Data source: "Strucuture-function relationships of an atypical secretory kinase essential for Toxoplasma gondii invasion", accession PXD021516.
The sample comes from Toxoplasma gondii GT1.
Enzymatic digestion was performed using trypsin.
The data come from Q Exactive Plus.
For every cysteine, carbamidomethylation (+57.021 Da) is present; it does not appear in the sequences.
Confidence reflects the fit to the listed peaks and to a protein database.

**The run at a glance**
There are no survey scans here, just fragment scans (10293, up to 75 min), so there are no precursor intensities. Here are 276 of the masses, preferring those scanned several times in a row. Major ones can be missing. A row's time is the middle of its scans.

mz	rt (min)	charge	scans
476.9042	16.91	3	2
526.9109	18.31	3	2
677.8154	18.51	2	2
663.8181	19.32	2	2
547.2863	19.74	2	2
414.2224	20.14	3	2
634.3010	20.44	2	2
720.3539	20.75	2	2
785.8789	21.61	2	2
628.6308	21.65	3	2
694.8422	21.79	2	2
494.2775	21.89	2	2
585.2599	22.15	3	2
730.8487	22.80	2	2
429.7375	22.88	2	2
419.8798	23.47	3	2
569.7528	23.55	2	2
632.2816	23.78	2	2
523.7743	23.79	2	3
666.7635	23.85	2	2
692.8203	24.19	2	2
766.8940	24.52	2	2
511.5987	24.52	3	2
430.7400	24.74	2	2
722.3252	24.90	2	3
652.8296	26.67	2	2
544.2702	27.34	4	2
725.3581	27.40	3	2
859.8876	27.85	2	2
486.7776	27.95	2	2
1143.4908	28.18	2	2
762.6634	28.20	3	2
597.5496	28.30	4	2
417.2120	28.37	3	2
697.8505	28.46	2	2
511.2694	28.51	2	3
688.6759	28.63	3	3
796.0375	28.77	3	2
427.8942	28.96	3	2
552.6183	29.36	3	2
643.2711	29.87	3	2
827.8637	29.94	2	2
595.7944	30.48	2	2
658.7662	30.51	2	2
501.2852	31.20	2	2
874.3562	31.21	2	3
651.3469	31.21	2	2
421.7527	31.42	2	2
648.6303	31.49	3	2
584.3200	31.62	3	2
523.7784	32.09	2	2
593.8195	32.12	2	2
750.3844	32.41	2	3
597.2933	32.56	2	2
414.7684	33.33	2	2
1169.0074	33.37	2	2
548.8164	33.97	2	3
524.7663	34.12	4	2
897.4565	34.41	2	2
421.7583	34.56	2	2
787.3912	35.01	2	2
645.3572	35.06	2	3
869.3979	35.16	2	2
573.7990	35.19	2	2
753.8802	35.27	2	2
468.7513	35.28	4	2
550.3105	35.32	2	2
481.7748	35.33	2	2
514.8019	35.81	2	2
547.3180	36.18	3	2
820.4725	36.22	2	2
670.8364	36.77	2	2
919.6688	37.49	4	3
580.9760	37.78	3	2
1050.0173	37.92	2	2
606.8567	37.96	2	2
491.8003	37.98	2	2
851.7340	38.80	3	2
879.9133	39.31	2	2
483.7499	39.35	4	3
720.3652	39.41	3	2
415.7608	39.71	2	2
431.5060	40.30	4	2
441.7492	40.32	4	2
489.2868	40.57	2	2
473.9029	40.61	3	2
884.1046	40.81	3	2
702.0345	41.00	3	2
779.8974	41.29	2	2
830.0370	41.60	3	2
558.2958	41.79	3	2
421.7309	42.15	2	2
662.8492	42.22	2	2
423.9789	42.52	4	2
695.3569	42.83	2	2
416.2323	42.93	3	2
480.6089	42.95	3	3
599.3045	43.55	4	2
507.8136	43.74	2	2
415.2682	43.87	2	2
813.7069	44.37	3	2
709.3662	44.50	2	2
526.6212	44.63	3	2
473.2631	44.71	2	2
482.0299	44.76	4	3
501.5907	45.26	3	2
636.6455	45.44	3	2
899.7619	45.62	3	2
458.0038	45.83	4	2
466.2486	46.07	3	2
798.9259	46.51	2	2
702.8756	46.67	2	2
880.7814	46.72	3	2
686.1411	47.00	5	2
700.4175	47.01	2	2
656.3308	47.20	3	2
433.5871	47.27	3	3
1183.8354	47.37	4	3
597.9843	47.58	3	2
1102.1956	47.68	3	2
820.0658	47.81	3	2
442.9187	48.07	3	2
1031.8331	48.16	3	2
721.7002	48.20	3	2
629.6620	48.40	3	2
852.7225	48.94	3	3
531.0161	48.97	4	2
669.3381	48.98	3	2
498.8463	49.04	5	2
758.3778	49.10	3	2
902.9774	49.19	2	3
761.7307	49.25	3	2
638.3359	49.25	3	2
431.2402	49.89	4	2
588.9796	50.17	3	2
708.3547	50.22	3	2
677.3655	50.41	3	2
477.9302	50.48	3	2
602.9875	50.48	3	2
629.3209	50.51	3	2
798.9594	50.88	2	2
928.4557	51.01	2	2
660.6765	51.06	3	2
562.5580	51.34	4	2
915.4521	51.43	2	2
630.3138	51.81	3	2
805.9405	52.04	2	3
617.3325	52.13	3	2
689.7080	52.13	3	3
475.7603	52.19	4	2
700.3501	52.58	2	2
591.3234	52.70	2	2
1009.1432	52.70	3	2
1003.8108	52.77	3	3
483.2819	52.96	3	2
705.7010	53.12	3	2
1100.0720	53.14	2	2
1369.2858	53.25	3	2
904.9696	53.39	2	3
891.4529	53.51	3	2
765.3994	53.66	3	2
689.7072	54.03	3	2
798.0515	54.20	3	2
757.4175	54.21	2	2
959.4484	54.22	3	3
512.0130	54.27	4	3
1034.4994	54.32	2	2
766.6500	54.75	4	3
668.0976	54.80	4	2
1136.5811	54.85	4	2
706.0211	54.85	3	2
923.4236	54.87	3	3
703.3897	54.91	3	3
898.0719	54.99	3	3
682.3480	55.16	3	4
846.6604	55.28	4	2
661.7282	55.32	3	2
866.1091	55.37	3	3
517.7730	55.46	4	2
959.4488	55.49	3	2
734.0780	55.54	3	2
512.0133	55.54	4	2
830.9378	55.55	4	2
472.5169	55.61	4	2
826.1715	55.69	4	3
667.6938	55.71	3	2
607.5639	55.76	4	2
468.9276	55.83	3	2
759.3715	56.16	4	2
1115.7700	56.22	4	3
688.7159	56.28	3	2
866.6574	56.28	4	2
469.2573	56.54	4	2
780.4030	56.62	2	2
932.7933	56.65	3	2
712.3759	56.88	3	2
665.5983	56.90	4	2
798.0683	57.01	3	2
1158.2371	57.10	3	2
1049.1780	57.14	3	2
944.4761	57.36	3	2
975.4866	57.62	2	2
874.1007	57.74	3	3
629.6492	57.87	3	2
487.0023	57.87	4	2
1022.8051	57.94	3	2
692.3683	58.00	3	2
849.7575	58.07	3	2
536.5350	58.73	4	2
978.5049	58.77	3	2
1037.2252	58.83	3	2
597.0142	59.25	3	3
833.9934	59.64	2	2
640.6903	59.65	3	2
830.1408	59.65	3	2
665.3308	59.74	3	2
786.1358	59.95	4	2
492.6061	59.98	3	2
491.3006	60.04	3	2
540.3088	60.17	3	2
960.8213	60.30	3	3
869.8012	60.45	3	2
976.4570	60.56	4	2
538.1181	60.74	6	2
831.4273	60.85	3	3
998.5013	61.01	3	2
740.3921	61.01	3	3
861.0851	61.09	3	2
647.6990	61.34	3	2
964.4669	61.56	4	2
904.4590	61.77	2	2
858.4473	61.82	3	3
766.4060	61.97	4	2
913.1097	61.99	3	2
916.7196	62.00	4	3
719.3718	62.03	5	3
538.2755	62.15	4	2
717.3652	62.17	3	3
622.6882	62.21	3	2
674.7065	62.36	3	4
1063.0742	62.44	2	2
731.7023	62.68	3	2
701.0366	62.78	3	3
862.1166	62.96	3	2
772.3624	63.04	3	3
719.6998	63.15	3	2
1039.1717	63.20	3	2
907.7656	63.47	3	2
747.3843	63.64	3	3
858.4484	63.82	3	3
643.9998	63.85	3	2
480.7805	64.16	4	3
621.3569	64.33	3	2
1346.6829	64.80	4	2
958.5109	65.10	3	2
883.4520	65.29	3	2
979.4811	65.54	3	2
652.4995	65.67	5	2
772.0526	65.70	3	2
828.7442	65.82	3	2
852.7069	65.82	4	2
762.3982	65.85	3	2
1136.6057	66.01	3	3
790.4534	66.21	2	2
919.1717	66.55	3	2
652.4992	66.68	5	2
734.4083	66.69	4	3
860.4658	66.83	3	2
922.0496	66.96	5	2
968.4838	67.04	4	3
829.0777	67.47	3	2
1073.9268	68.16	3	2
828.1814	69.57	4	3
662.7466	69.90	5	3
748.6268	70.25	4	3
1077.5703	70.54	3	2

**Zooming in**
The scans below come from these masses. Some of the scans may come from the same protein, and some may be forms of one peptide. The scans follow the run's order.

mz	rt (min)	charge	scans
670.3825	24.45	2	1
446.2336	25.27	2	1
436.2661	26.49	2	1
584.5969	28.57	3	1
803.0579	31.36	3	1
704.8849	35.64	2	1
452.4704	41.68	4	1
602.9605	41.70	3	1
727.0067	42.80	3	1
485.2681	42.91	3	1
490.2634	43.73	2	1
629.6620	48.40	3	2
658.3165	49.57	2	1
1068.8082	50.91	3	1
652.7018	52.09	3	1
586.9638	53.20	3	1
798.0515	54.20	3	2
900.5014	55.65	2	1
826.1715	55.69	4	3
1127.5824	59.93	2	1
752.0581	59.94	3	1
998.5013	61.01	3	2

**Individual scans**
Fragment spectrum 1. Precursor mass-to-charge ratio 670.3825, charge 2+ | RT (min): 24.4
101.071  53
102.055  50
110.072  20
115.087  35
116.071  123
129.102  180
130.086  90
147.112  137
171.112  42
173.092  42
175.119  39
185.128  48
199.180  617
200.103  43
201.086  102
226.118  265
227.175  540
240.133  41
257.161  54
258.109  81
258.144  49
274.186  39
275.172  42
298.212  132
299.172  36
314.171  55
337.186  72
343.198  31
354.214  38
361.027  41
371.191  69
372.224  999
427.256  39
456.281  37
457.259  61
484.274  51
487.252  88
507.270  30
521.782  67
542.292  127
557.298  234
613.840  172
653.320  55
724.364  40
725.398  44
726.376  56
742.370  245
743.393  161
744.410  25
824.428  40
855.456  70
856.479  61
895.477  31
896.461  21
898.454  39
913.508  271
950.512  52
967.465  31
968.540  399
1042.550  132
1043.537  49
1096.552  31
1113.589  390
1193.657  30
Peptide: ILAEGLQKDPQK, high
Protein: Adenosylhomocysteinase (TGGT1_225050, S7UW44)
Annotated peaks:
101.071	imm(Q)
102.055	imm(E)
129.102	y1-H2O
130.086	y1-NH3
147.112	y1
171.112	internal GL
173.092	internal AE-CO
185.128	internal LA
199.180	a2
201.086	internal AE
226.118	internal PQ
227.175	b2
257.161	y2-H2O
258.109	internal AEG
258.144	y2-NH3
275.172	y2
298.212	b3
299.172	internal GLQ
314.171	internal LAE
354.214	y3-H2O
371.191	internal LAEG
372.224	y3
427.256	b4
456.281	a5
457.259	y8 2+
484.274	b5
487.252	y4
521.782	y9 2+
557.298	y10 2+
613.840	y11 2+
725.398	y6-H2O
726.376	y6-NH3
856.479	y7
913.508	y8
968.540	b9
1042.550	y9
1096.552	y10-NH3
1113.589	y10
1193.657	b11

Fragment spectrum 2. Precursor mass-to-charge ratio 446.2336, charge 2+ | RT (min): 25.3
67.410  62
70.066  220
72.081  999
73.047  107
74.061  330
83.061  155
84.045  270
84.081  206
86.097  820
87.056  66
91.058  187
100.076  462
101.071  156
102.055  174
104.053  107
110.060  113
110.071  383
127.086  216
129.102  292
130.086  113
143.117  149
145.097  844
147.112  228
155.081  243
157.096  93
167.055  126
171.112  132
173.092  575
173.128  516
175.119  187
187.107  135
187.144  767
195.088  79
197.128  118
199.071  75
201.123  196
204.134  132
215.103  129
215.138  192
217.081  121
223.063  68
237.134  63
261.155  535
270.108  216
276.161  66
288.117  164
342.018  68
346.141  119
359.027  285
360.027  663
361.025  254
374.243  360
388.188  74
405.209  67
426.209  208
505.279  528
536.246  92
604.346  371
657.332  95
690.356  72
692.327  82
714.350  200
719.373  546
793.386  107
Peptide: ATDVMLGGK, high
Protein: Adenosylhomocysteinase (TGGT1_225050, S7UW44)
Annotated peaks:
72.081	imm(V)
74.061	imm(T)
84.081	imm(K-NH3)
86.097	imm(L/I)
104.053	imm(M)
129.102	y1-H2O
130.086	y1-NH3
143.117	internal LG-CO
145.097	a2
147.112	y1
155.081	b2-H2O
171.112	internal LG
173.092	b2
187.107	y2-NH3
199.071	internal TD-H2O
204.134	y2
215.103	internal DV
217.081	internal TD
261.155	y3
270.108	b3-H2O
288.117	b3
346.141	internal DVM
505.279	y5
604.346	y6
719.373	y7

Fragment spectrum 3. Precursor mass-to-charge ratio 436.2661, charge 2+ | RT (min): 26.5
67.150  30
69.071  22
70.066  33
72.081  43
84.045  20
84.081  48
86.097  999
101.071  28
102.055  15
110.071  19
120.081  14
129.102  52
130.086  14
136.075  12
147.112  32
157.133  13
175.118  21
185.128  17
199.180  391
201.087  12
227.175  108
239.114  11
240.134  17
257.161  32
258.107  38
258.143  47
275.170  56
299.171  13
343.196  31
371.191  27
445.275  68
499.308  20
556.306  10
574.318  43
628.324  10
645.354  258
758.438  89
Relative to scan 1, the neutral mass is about 468.23 Da lighter. Shared peaks include scan 1's b2, y1 and y2. Moved by the same mass: that scan's y8 to 445.275 (y4 here), y9 to 574.318 (y5 here), y10 to 645.354 (y6 here).
Peptide: ILAEGLQK, high
Protein: Adenosylhomocysteinase (TGGT1_225050, S7UW44)
Annotated peaks:
84.045	imm(E-H2O)
84.081	imm(K-NH3)
86.097	imm(L/I)
101.071	imm(Q)
102.055	imm(E)
129.102	y1-H2O
130.086	y1-NH3
147.112	y1
157.133	internal LA-CO
185.128	internal LA
199.180	a2
201.087	internal AE
227.175	b2
257.161	y2-H2O
258.107	internal AEG
258.143	y2-NH3
275.170	y2
299.171	internal GLQ
371.191	internal LAEG
445.275	y4
556.306	y5-H2O
574.318	y5
628.324	y6-NH3
645.354	y6
758.438	y7

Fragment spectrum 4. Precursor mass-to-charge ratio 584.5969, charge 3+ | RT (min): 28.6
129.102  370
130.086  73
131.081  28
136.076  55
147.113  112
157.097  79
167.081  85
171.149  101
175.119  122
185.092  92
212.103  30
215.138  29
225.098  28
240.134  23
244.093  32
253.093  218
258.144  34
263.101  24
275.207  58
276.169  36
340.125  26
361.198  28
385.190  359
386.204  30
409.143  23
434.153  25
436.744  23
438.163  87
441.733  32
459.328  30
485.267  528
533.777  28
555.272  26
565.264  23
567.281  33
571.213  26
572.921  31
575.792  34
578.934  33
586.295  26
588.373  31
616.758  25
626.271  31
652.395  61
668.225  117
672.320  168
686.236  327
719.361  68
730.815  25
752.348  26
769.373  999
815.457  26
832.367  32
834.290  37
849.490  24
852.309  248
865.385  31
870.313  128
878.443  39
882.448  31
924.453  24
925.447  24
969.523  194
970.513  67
Peptide: DHSSGSDPSLPSSHWR, high
Protein: Alpha-carbonic anhydrase domain-containing protein (TGGT1_297070, A0A125YMC5)
Annotated peaks:
157.097	internal PS-CO
167.081	internal PS-H2O
175.119	y1
185.092	internal PS
225.098	a2
253.093	b2
340.125	b3
361.198	y2
385.190	y6 2+
409.143	b4-H2O
441.733	y7 2+
533.777	y9 2+
567.281	y4-H2O
571.213	b6
668.225	b7-H2O
672.320	y5
686.236	b7
752.348	y6-NH3
769.373	y6
852.309	b9-H2O
870.313	b9
882.448	y7

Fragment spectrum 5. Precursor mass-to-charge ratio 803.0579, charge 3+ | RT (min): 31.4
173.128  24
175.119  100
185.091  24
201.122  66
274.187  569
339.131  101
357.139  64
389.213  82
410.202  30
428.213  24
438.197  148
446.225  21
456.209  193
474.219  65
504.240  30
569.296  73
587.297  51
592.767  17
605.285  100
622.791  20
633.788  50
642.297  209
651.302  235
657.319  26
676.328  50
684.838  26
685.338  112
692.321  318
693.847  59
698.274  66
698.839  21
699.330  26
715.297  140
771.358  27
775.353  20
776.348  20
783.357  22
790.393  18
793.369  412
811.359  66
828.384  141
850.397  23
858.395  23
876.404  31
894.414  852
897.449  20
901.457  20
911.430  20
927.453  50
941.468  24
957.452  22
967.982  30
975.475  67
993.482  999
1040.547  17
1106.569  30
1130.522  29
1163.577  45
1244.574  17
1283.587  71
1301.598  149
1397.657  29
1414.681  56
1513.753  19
Peptide: EGSTVIKGENDNGIVTTSTDDVR, high
Protein: Transmembrane protein (TGGT1_299780, A0A125YGU0)
Annotated peaks:
173.128	internal TV-CO
175.119	y1
201.122	internal TV
274.187	y2
357.139	b4-H2O
389.213	y3
446.225	a5
456.209	b5-H2O
474.219	b5
504.240	y4
569.296	b6-H2O
587.297	b6
605.285	y5
622.791	b12 2+
642.297	b13-H2O 2+
651.302	b13 2+
692.321	y6
698.839	b14-H2O 2+
699.330	b14-NH3 2+
775.353	y7-H2O
776.348	y7-NH3
793.369	y7
876.404	y8-H2O
894.414	y8
901.457	b9
975.475	y9-H2O
993.482	y9
1106.569	y10
1130.522	b11
1163.577	y11
1244.574	b12
1283.587	b13-H2O
1301.598	b13
1397.657	b14-NH3
1414.681	b14
1513.753	b15

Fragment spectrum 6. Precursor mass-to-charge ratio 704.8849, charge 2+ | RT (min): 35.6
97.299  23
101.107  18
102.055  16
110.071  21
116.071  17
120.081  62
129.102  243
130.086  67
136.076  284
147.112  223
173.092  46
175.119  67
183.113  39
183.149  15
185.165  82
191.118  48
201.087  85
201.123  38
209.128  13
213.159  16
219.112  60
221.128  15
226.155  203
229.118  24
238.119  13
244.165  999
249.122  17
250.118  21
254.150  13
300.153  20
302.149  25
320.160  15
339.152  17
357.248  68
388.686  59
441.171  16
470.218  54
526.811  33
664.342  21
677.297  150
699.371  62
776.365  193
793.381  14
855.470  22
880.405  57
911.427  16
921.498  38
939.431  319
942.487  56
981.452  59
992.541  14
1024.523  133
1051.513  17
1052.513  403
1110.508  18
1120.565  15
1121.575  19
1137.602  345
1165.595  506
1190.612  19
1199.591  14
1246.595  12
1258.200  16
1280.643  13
Peptide: RYQNDVYLLPK, high
Protein: Adenosylhomocysteinase (TGGT1_225050, S7UW44)
Annotated peaks:
101.107	imm(K)
129.102	y1-H2O
130.086	y1-NH3
136.076	imm(Y)
147.112	y1
226.155	y2-H2O
244.165	y2
339.152	b5 2+
357.248	y3
388.686	b6 2+
470.218	b7 2+
677.297	b5
776.365	b6
911.427	a7
939.431	b7
1024.523	a8
1052.513	b8
1137.602	a9
1165.595	b9
Looks chimeric with: AEVETSEGGLFDR, charge 2, m/z 705.33; its peaks: y1 175.119, b2 201.087, b3 300.153, y6 664.342, y7 793.381, y10 1110.508

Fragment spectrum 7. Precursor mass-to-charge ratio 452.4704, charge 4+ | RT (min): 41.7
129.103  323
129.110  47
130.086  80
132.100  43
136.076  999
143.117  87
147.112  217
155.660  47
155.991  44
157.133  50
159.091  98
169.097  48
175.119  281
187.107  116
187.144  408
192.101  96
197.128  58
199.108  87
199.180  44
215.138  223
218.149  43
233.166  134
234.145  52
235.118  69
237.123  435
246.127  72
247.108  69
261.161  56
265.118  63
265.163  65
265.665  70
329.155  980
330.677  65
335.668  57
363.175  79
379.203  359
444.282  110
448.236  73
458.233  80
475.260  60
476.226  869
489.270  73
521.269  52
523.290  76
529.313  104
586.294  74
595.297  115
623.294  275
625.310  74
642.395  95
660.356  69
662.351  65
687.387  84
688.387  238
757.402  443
Peptide: RGDFFYTYPHQFTK, high
Protein: Alpha-carbonic anhydrase domain-containing protein (TGGT1_297070, A0A125YMC5)
Annotated peaks:
129.103	y1-H2O
130.086	y1-NH3
136.076	imm(Y)
147.112	y1
235.118	internal PH
237.123	internal YT-CO
247.108	internal YT-H2O
265.118	internal YT
329.155	b3
330.677	y5 2+
379.203	y6 2+
476.226	b4
523.290	y4
595.297	a5
623.294	b5
660.356	y5
757.402	y6

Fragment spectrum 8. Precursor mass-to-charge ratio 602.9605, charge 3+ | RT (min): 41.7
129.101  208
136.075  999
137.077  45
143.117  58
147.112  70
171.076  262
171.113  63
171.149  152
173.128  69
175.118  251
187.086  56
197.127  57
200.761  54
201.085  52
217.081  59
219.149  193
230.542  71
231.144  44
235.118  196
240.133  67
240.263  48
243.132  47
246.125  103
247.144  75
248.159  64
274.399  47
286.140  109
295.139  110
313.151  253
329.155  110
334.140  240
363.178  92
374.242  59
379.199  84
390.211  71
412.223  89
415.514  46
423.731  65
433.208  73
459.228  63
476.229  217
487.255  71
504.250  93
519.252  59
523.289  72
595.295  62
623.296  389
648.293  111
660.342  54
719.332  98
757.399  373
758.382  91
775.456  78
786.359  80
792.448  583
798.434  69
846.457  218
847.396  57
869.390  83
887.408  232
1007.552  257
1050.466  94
The same neutral mass as scan 7, in a different charge state and at about the same time. The peaks in common include scan 7's b3, b4, b5, y1, y4, y5, y6 and y6 2+.
Peptide: RGDFFYTYPHQFTK, high
Protein: Alpha-carbonic anhydrase domain-containing protein (TGGT1_297070, A0A125YMC5)
Annotated peaks:
129.101	y1-H2O
136.075	imm(Y)
137.077	imm(Y) M+1
147.112	y1
248.159	y2
329.155	b3
363.178	internal PHQ
379.199	y6 2+
476.229	b4
523.289	y4
595.295	a5
623.296	b5
660.342	y5
757.399	y6
786.359	b6
869.390	b7-H2O
887.408	b7
1050.466	b8

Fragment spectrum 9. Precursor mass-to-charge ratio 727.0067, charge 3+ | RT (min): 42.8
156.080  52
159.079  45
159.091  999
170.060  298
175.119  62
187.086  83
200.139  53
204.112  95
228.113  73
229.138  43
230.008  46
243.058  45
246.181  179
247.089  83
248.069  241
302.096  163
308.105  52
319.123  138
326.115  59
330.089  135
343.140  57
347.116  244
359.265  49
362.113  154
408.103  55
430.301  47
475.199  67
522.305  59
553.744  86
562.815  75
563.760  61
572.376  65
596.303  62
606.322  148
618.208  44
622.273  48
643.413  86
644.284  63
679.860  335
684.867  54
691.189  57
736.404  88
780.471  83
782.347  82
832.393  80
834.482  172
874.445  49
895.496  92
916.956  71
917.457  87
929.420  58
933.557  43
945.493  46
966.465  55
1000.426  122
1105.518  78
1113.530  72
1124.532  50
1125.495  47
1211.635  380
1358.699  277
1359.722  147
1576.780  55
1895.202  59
Peptide: WCSCNIFSTQDHAAAAIVK, high
Protein: Adenosylhomocysteinase (TGGT1_225050, S7UW44)
Annotated peaks:
159.091	imm(W)
246.181	y2
248.069	internal CS
319.123	a2
347.116	b2
359.265	y3
362.113	internal SCN
408.103	internal CSC
430.301	y4
475.199	internal SCNI
572.376	y6
606.322	y12 2+
643.413	y7
679.860	y13 2+
691.189	b5-NH3
736.404	y14 2+
780.471	y8
895.496	y9
916.956	y17 2+
917.457	y17 2+ M+1
1211.635	y12
1358.699	y13

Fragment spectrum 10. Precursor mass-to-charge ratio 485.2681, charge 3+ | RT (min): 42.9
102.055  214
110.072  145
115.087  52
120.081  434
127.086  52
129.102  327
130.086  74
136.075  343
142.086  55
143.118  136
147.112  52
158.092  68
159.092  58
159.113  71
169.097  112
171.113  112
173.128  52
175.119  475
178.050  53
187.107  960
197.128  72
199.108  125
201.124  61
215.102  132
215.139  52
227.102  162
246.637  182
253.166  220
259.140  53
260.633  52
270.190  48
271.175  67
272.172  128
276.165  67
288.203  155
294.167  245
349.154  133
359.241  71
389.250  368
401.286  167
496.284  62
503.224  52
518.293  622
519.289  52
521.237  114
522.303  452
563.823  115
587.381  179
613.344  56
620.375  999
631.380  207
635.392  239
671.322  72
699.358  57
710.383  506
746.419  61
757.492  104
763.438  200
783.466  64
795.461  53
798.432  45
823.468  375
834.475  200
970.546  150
Peptide: VSGGGYVAQIYAIR, fairly high
Protein: Ribosomal protein RPS16 (TGGT1_263040, S7UY71)
Annotated peaks:
136.075	imm(Y)
158.092	y1-NH3
159.113	a2
169.097	b2-H2O
175.119	y1
187.107	b2
270.190	y2-H2O
271.175	y2-NH3
288.203	y2
359.241	y3
503.224	b6-H2O
521.237	b6
522.303	y4
635.392	y5
746.419	y6-NH3
763.438	y6
834.475	y7
Looks chimeric with: DVLRPEIIEITR, charge 3, m/z 485.28; its peaks: b2 215.102, y2 276.165, y3 389.250, y4 518.293, y5 631.380, b6 710.383, b7 823.468

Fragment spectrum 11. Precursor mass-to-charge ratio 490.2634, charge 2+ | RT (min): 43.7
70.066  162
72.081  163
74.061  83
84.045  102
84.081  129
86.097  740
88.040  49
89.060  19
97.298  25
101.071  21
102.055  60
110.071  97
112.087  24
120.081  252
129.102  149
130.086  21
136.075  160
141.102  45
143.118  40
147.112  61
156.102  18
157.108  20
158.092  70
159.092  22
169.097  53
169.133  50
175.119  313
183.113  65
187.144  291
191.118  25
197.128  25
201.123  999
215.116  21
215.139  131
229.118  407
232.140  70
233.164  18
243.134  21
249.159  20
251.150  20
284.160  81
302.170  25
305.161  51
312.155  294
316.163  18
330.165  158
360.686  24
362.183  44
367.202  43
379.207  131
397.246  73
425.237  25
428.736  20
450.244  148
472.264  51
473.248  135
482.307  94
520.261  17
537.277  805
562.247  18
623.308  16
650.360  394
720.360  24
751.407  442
Peptide: DLTLSAFGR, high
Protein: Adenosylhomocysteinase (TGGT1_225050, S7UW44)
Annotated peaks:
74.061	imm(T)
86.097	imm(L/I)
88.040	a1
112.087	imm(R-NH3)
120.081	imm(F)
157.108	y1-H2O
158.092	y1-NH3
175.119	y1
187.144	internal LT-CO
197.128	internal LT-H2O
201.123	a2
215.116	y2-NH3
215.139	internal LT
229.118	b2
232.140	y2
302.170	a3
312.155	b3-H2O
330.165	b3
362.183	y3-NH3
367.202	y7-H2O 2+
379.207	y3
425.237	b4-H2O
450.244	y4
537.277	y5
650.360	y6
751.407	y7

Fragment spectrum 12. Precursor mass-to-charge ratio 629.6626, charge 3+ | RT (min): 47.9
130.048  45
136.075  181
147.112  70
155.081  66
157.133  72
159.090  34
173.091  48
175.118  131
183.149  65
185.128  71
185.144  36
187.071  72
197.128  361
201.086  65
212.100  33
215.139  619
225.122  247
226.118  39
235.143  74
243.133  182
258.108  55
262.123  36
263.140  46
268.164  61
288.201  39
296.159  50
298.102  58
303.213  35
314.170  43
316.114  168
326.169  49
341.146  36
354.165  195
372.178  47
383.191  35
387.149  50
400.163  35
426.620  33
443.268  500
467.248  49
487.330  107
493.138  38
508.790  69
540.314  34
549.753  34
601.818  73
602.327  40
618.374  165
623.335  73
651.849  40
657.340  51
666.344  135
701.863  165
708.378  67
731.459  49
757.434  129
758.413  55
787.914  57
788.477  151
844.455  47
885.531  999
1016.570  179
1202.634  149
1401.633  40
Peptide: EIELAEGEMPGLMALRK, high
Protein: Adenosylhomocysteinase (TGGT1_225050, S7UW44)
Annotated peaks:
147.112	y1
155.081	internal PG
157.133	internal LA-CO
173.091	internal AE-CO
185.128	internal LA
187.071	internal EG
201.086	internal AE
215.139	a2
225.122	b2-H2O
243.133	b2
258.108	internal AEG
268.164	internal PGL
296.159	internal ELA-H2O
298.102	internal EGE-H2O
303.213	y2
314.170	internal ELA
316.114	internal EGE
354.165	b3-H2O
372.178	b3
387.149	internal AEGE
443.268	y8 2+
467.248	b4-H2O
487.330	y4
508.790	y9 2+
601.818	y11 2+
618.374	y5
657.340	y12-H2O 2+
666.344	y12 2+
701.863	y13 2+
731.459	y6
758.413	y14 2+
788.477	y7
885.531	y8
1016.570	y9
1202.634	y11

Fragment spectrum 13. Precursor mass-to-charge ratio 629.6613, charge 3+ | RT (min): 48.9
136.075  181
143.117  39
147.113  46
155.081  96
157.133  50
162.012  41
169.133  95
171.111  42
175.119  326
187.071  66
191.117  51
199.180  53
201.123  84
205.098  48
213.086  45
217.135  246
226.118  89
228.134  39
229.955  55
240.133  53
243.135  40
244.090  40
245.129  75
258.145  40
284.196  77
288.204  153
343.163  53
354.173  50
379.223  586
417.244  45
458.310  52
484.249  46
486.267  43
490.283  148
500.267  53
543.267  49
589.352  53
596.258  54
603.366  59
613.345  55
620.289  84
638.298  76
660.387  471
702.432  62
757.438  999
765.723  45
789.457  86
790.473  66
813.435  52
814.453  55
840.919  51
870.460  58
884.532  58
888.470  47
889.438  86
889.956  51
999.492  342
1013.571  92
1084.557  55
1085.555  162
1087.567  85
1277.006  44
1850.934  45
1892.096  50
Peptide: KEIELAEGEMPGLMALR, high
Protein: Adenosylhomocysteinase (TGGT1_225050, S7UW44)
Annotated peaks:
143.117	internal GL-CO
155.081	internal PG
171.111	internal GL
175.119	y1
187.071	internal EG
240.133	b2-H2O
243.135	internal EI
258.145	b2
288.204	y2
379.223	y7 2+
490.283	y4
500.267	b4
603.366	y5
613.345	b5
660.387	y6
757.438	y7
813.435	b7
870.460	b8
888.470	y8
999.492	b9

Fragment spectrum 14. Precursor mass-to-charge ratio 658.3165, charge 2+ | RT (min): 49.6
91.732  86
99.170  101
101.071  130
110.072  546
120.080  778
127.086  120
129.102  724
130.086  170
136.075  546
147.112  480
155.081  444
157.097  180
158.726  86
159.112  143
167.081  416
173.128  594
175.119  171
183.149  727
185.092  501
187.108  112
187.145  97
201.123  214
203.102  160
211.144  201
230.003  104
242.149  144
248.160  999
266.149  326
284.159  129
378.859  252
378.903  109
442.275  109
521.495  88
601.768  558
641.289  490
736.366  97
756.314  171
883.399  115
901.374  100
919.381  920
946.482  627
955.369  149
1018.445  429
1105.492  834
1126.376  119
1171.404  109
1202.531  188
Peptide: IPSVYDMFDTK, high
Protein: Transmembrane protein (TGGT1_299780, A0A125YGU0)
Annotated peaks:
120.080	imm(F)
129.102	y1-H2O
130.086	y1-NH3
136.075	imm(Y)
147.112	y1
157.097	internal PS-CO
159.112	internal SV-CO
167.081	internal PS-H2O
183.149	a2
185.092	internal PS
187.108	internal SV
211.144	b2
248.160	y2
266.149	internal PSV-H2O
284.159	internal PSV
601.768	y10 2+
641.289	y5
756.314	y6
901.374	y7-H2O
919.381	y7
1018.445	y8
1105.492	y9
1202.531	y10

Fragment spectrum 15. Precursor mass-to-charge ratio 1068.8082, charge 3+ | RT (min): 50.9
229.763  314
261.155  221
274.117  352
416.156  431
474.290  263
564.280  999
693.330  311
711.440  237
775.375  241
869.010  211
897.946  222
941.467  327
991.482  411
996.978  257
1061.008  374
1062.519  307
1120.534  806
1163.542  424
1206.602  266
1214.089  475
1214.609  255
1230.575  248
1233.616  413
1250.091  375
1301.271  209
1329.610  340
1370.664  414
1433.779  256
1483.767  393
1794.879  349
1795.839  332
Peptide: DWGGMCATGMQQSPVDLHIEGLQEPEYR, fairly high
Protein: Alpha-carbonic anhydrase domain-containing protein (TGGT1_297070, A0A125YMC5)
Annotated peaks:
274.117	a2
416.156	b4
564.280	y4
693.330	y5
897.946	y15 2+
941.467	y16 2+
991.482	y8
996.978	y17-NH3 2+
1061.008	y18-NH3 2+
1120.534	y9
1163.542	y20 2+
1214.089	y21 2+
1233.616	y10
1329.610	y23 2+
1370.664	y11
1483.767	y12
1794.879	y15

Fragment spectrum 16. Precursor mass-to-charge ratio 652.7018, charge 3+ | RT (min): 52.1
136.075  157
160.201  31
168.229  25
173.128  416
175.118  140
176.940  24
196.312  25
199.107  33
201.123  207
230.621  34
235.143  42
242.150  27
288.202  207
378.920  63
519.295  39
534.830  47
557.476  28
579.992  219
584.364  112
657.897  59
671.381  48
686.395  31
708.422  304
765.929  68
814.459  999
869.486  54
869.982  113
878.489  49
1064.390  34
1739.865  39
Peptide: SLQPDTFVLEATLPIRR, high
Protein: Transmembrane protein (TGGT1_299780, A0A125YGU0)
Annotated peaks:
173.128	a2
175.118	y1
201.123	b2
242.150	internal LQ
534.830	y9 2+
584.364	y10 2+
657.897	y11 2+
708.422	y12 2+
765.929	y13 2+
814.459	y14 2+
869.486	y15-H2O 2+
869.982	y15-NH3 2+
878.489	y15 2+

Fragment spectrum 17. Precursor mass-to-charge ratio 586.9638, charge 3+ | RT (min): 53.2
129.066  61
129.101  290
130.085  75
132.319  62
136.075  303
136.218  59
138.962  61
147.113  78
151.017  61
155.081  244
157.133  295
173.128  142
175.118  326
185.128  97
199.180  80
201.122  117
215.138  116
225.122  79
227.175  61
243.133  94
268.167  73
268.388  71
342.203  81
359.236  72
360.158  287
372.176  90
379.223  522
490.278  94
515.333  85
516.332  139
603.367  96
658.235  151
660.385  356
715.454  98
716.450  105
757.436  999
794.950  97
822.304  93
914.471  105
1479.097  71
Compared with scan 13, the neutral mass is about 128.09 Da lighter. Shared peaks include that scan's y1, y4, y5, y6, y7 and y7 2+. Shifted by that mass: that scan's b4 to 372.176 (b3 here).
Peptide: EIELAEGEMPGLMALR, high
Protein: Adenosylhomocysteinase (TGGT1_225050, S7UW44)
Annotated peaks:
155.081	internal PG
157.133	internal LA-CO
175.118	y1
185.128	internal LA
215.138	a2
225.122	b2-H2O
243.133	b2
268.167	internal PGL
359.236	y3
372.176	b3
379.223	y7 2+
490.278	y4
603.367	y5
660.385	y6
757.436	y7

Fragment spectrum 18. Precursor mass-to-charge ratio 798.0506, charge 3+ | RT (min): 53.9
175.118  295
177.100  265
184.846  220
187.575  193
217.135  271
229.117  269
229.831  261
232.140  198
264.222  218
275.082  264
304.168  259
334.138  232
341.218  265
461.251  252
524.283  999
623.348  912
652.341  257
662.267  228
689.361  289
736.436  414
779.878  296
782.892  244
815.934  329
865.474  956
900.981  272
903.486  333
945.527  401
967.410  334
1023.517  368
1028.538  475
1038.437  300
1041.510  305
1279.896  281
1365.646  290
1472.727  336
Peptide: CDPTWHGIAPSAAYEIVFTTR, fairly high
Protein: Transmembrane protein (TGGT1_299780, A0A125YGU0)
Annotated peaks:
175.118	y1
524.283	y4
623.348	y5
736.436	y6
865.474	y7
967.410	b8
1028.538	y8
1038.437	b9

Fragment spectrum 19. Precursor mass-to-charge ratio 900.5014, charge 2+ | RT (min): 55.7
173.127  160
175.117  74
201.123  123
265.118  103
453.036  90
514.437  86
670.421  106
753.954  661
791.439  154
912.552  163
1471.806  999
Peptide: SLQPDTFVLEATLPIR, fairly high
Protein: Transmembrane protein (TGGT1_299780, A0A125YGU0)
Annotated peaks:
173.127	a2
175.117	y1
201.123	b2
670.421	y6
791.439	y14-H2O 2+
912.552	y8
1471.806	y13

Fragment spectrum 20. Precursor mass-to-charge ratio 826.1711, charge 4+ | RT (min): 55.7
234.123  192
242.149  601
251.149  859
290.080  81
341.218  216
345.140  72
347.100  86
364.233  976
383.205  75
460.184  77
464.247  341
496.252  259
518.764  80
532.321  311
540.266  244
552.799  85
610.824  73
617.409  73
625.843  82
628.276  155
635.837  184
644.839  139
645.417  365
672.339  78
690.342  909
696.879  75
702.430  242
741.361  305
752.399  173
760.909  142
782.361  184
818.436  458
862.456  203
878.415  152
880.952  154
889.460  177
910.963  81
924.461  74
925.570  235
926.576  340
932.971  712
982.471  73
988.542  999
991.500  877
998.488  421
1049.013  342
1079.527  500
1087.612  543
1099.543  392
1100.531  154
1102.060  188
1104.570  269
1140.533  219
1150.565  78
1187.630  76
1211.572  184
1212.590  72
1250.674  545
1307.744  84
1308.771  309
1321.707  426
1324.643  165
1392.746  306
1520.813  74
Peptide: LHLPALGCELTTMSQEQAAYVGIKPEGPYK, high
Protein: Adenosylhomocysteinase (TGGT1_225050, S7UW44)
Annotated peaks:
242.149	internal ALG
251.149	b2
290.080	internal CE
345.140	internal SQE
347.100	internal GCE
364.233	b3
460.184	internal LGCE
464.247	y4
496.252	b9 2+
532.321	b5
552.799	b10 2+
617.409	a6
625.843	y11 2+
628.276	internal PALGCE
644.839	b12-H2O 2+
645.417	b6
672.339	y6-H2O
690.342	y6
696.879	y13 2+
702.430	b7
752.399	y14-NH3 2+
760.909	y14 2+
818.436	y7
862.456	b8
880.952	y16-NH3 2+
889.460	y16 2+
924.461	y17-NH3 2+
932.971	y17 2+
982.471	b18-NH3 2+
988.542	y9
991.500	b9
998.488	y18 2+
1049.013	y19 2+
1087.612	y10
1099.543	y20 2+
1104.570	b10
1187.630	b11-H2O
1250.674	y11
1321.707	y12
1392.746	y13
1520.813	y14

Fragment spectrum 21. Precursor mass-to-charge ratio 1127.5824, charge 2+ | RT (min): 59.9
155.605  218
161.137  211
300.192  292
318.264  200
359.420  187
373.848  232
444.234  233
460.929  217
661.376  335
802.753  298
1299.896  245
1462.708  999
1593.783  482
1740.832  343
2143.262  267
Peptide: VISLTFMSEELDQTSLAELK, low
Protein: Alpha-carbonic anhydrase domain-containing protein (TGGT1_297070, A0A125YMC5), if the peptide is right
Annotated peaks:
300.192	b3
1462.708	y13
1593.783	y14
1740.832	y15

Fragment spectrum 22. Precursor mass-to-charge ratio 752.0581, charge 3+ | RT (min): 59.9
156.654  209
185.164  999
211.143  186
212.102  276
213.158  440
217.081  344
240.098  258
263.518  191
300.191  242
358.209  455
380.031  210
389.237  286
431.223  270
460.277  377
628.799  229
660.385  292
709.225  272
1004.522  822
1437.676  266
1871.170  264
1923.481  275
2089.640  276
Peptide: VISLTFMSEELDQTSLAELK, fairly high
Protein: Alpha-carbonic anhydrase domain-containing protein (TGGT1_297070, A0A125YMC5)
Annotated peaks:
185.164	a2
213.158	b2
217.081	internal SE
300.191	b3
389.237	y3
460.277	y4
660.385	y6
1004.522	y9

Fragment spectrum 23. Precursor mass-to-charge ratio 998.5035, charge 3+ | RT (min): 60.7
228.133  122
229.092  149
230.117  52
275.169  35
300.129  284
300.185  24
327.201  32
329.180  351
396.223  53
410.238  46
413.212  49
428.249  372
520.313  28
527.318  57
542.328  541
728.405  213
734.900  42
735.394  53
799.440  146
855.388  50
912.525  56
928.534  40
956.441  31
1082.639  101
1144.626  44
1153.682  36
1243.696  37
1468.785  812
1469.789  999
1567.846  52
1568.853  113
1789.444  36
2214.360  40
Peptide: NNAIVGNIGHFDNEVDMAGLLAWPGIQK, fairly high
Protein: Adenosylhomocysteinase (TGGT1_225050, S7UW44)
Annotated peaks:
228.133	internal NI
229.092	b2
275.169	y2
300.129	b3
396.223	internal PGIQ
413.212	b4
428.249	y4-NH3
542.328	y5
728.405	y6
799.440	y7
855.388	b16 2+
912.525	y8
956.441	b18 2+
1082.639	y10
Looks chimeric with: TVQVVPQVTDAIQAWIAR, charge 2, m/z 998.06; its peaks: b3 329.180, b5 527.318, y8 928.534, y13 1468.785, y14 1567.846

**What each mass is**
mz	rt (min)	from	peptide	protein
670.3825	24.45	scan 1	ILAEGLQKDPQK	Adenosylhomocysteinase (S7UW44)
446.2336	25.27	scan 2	ATDVMLGGK	Adenosylhomocysteinase (S7UW44)
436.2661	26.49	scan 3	ILAEGLQK	Adenosylhomocysteinase (S7UW44)
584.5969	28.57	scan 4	DHSSGSDPSLPSSHWR	Alpha-carbonic anhydrase domain-containing protein (A0A125YMC5)
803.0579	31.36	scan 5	EGSTVIKGENDNGIVTTSTDDVR	Transmembrane protein (A0A125YGU0)
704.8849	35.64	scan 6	RYQNDVYLLPK	Adenosylhomocysteinase (S7UW44)
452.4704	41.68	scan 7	RGDFFYTYPHQFTK	Alpha-carbonic anhydrase domain-containing protein (A0A125YMC5)
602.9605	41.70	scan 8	RGDFFYTYPHQFTK	Alpha-carbonic anhydrase domain-containing protein (A0A125YMC5)
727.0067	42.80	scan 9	WCSCNIFSTQDHAAAAIVK	Adenosylhomocysteinase (S7UW44)
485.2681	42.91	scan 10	VSGGGYVAQIYAIR	Ribosomal protein RPS16 (S7UY71)
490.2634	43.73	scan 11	DLTLSAFGR	Adenosylhomocysteinase (S7UW44)
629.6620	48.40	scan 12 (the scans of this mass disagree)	EIELAEGEMPGLMALRK	Adenosylhomocysteinase (S7UW44)
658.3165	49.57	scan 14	IPSVYDMFDTK	Transmembrane protein (A0A125YGU0)
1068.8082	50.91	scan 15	DWGGMCATGMQQSPVDLHIEGLQEPEYR	Alpha-carbonic anhydrase domain-containing protein (A0A125YMC5)
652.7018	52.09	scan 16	SLQPDTFVLEATLPIRR	Transmembrane protein (A0A125YGU0)
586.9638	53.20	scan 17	EIELAEGEMPGLMALR	Adenosylhomocysteinase (S7UW44)
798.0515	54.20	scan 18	CDPTWHGIAPSAAYEIVFTTR	Transmembrane protein (A0A125YGU0)
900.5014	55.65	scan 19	SLQPDTFVLEATLPIR	Transmembrane protein (A0A125YGU0)
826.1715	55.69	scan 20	LHLPALGCELTTMSQEQAAYVGIKPEGPYK	Adenosylhomocysteinase (S7UW44)
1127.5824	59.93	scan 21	VISLTFMSEELDQTSLAELK (uncertain)	Alpha-carbonic anhydrase domain-containing protein (A0A125YMC5), if the peptide is right
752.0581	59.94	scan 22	VISLTFMSEELDQTSLAELK	Alpha-carbonic anhydrase domain-containing protein (A0A125YMC5)
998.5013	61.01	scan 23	NNAIVGNIGHFDNEVDMAGLLAWPGIQK	Adenosylhomocysteinase (S7UW44)

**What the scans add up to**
- Scans 1, 2, 3, 6, 9, 11, 12, 13, 17, 20 and 23: 11 peptides of Adenosylhomocysteinase (TGGT1_225050, S7UW44). These scans cover residues 120-146, 185-203, 283-294, 358-366, 444-471, 534-544 and 553-582 of its 588 residues.
- Scans 4, 7, 8, 15 and 22: 4 peptides of Alpha-carbonic anhydrase domain-containing protein (TGGT1_297070, A0A125YMC5). These scans cover residues 129-156, 180-193 and 299-334 of its 519 residues. Scan 21 may belong here too.
- Scans 5, 14, 16, 18 and 19: 5 peptides of Transmembrane protein (TGGT1_299780, A0A125YGU0). These scans cover residues 51-94, 119-129 and 274-290 of its 545 residues.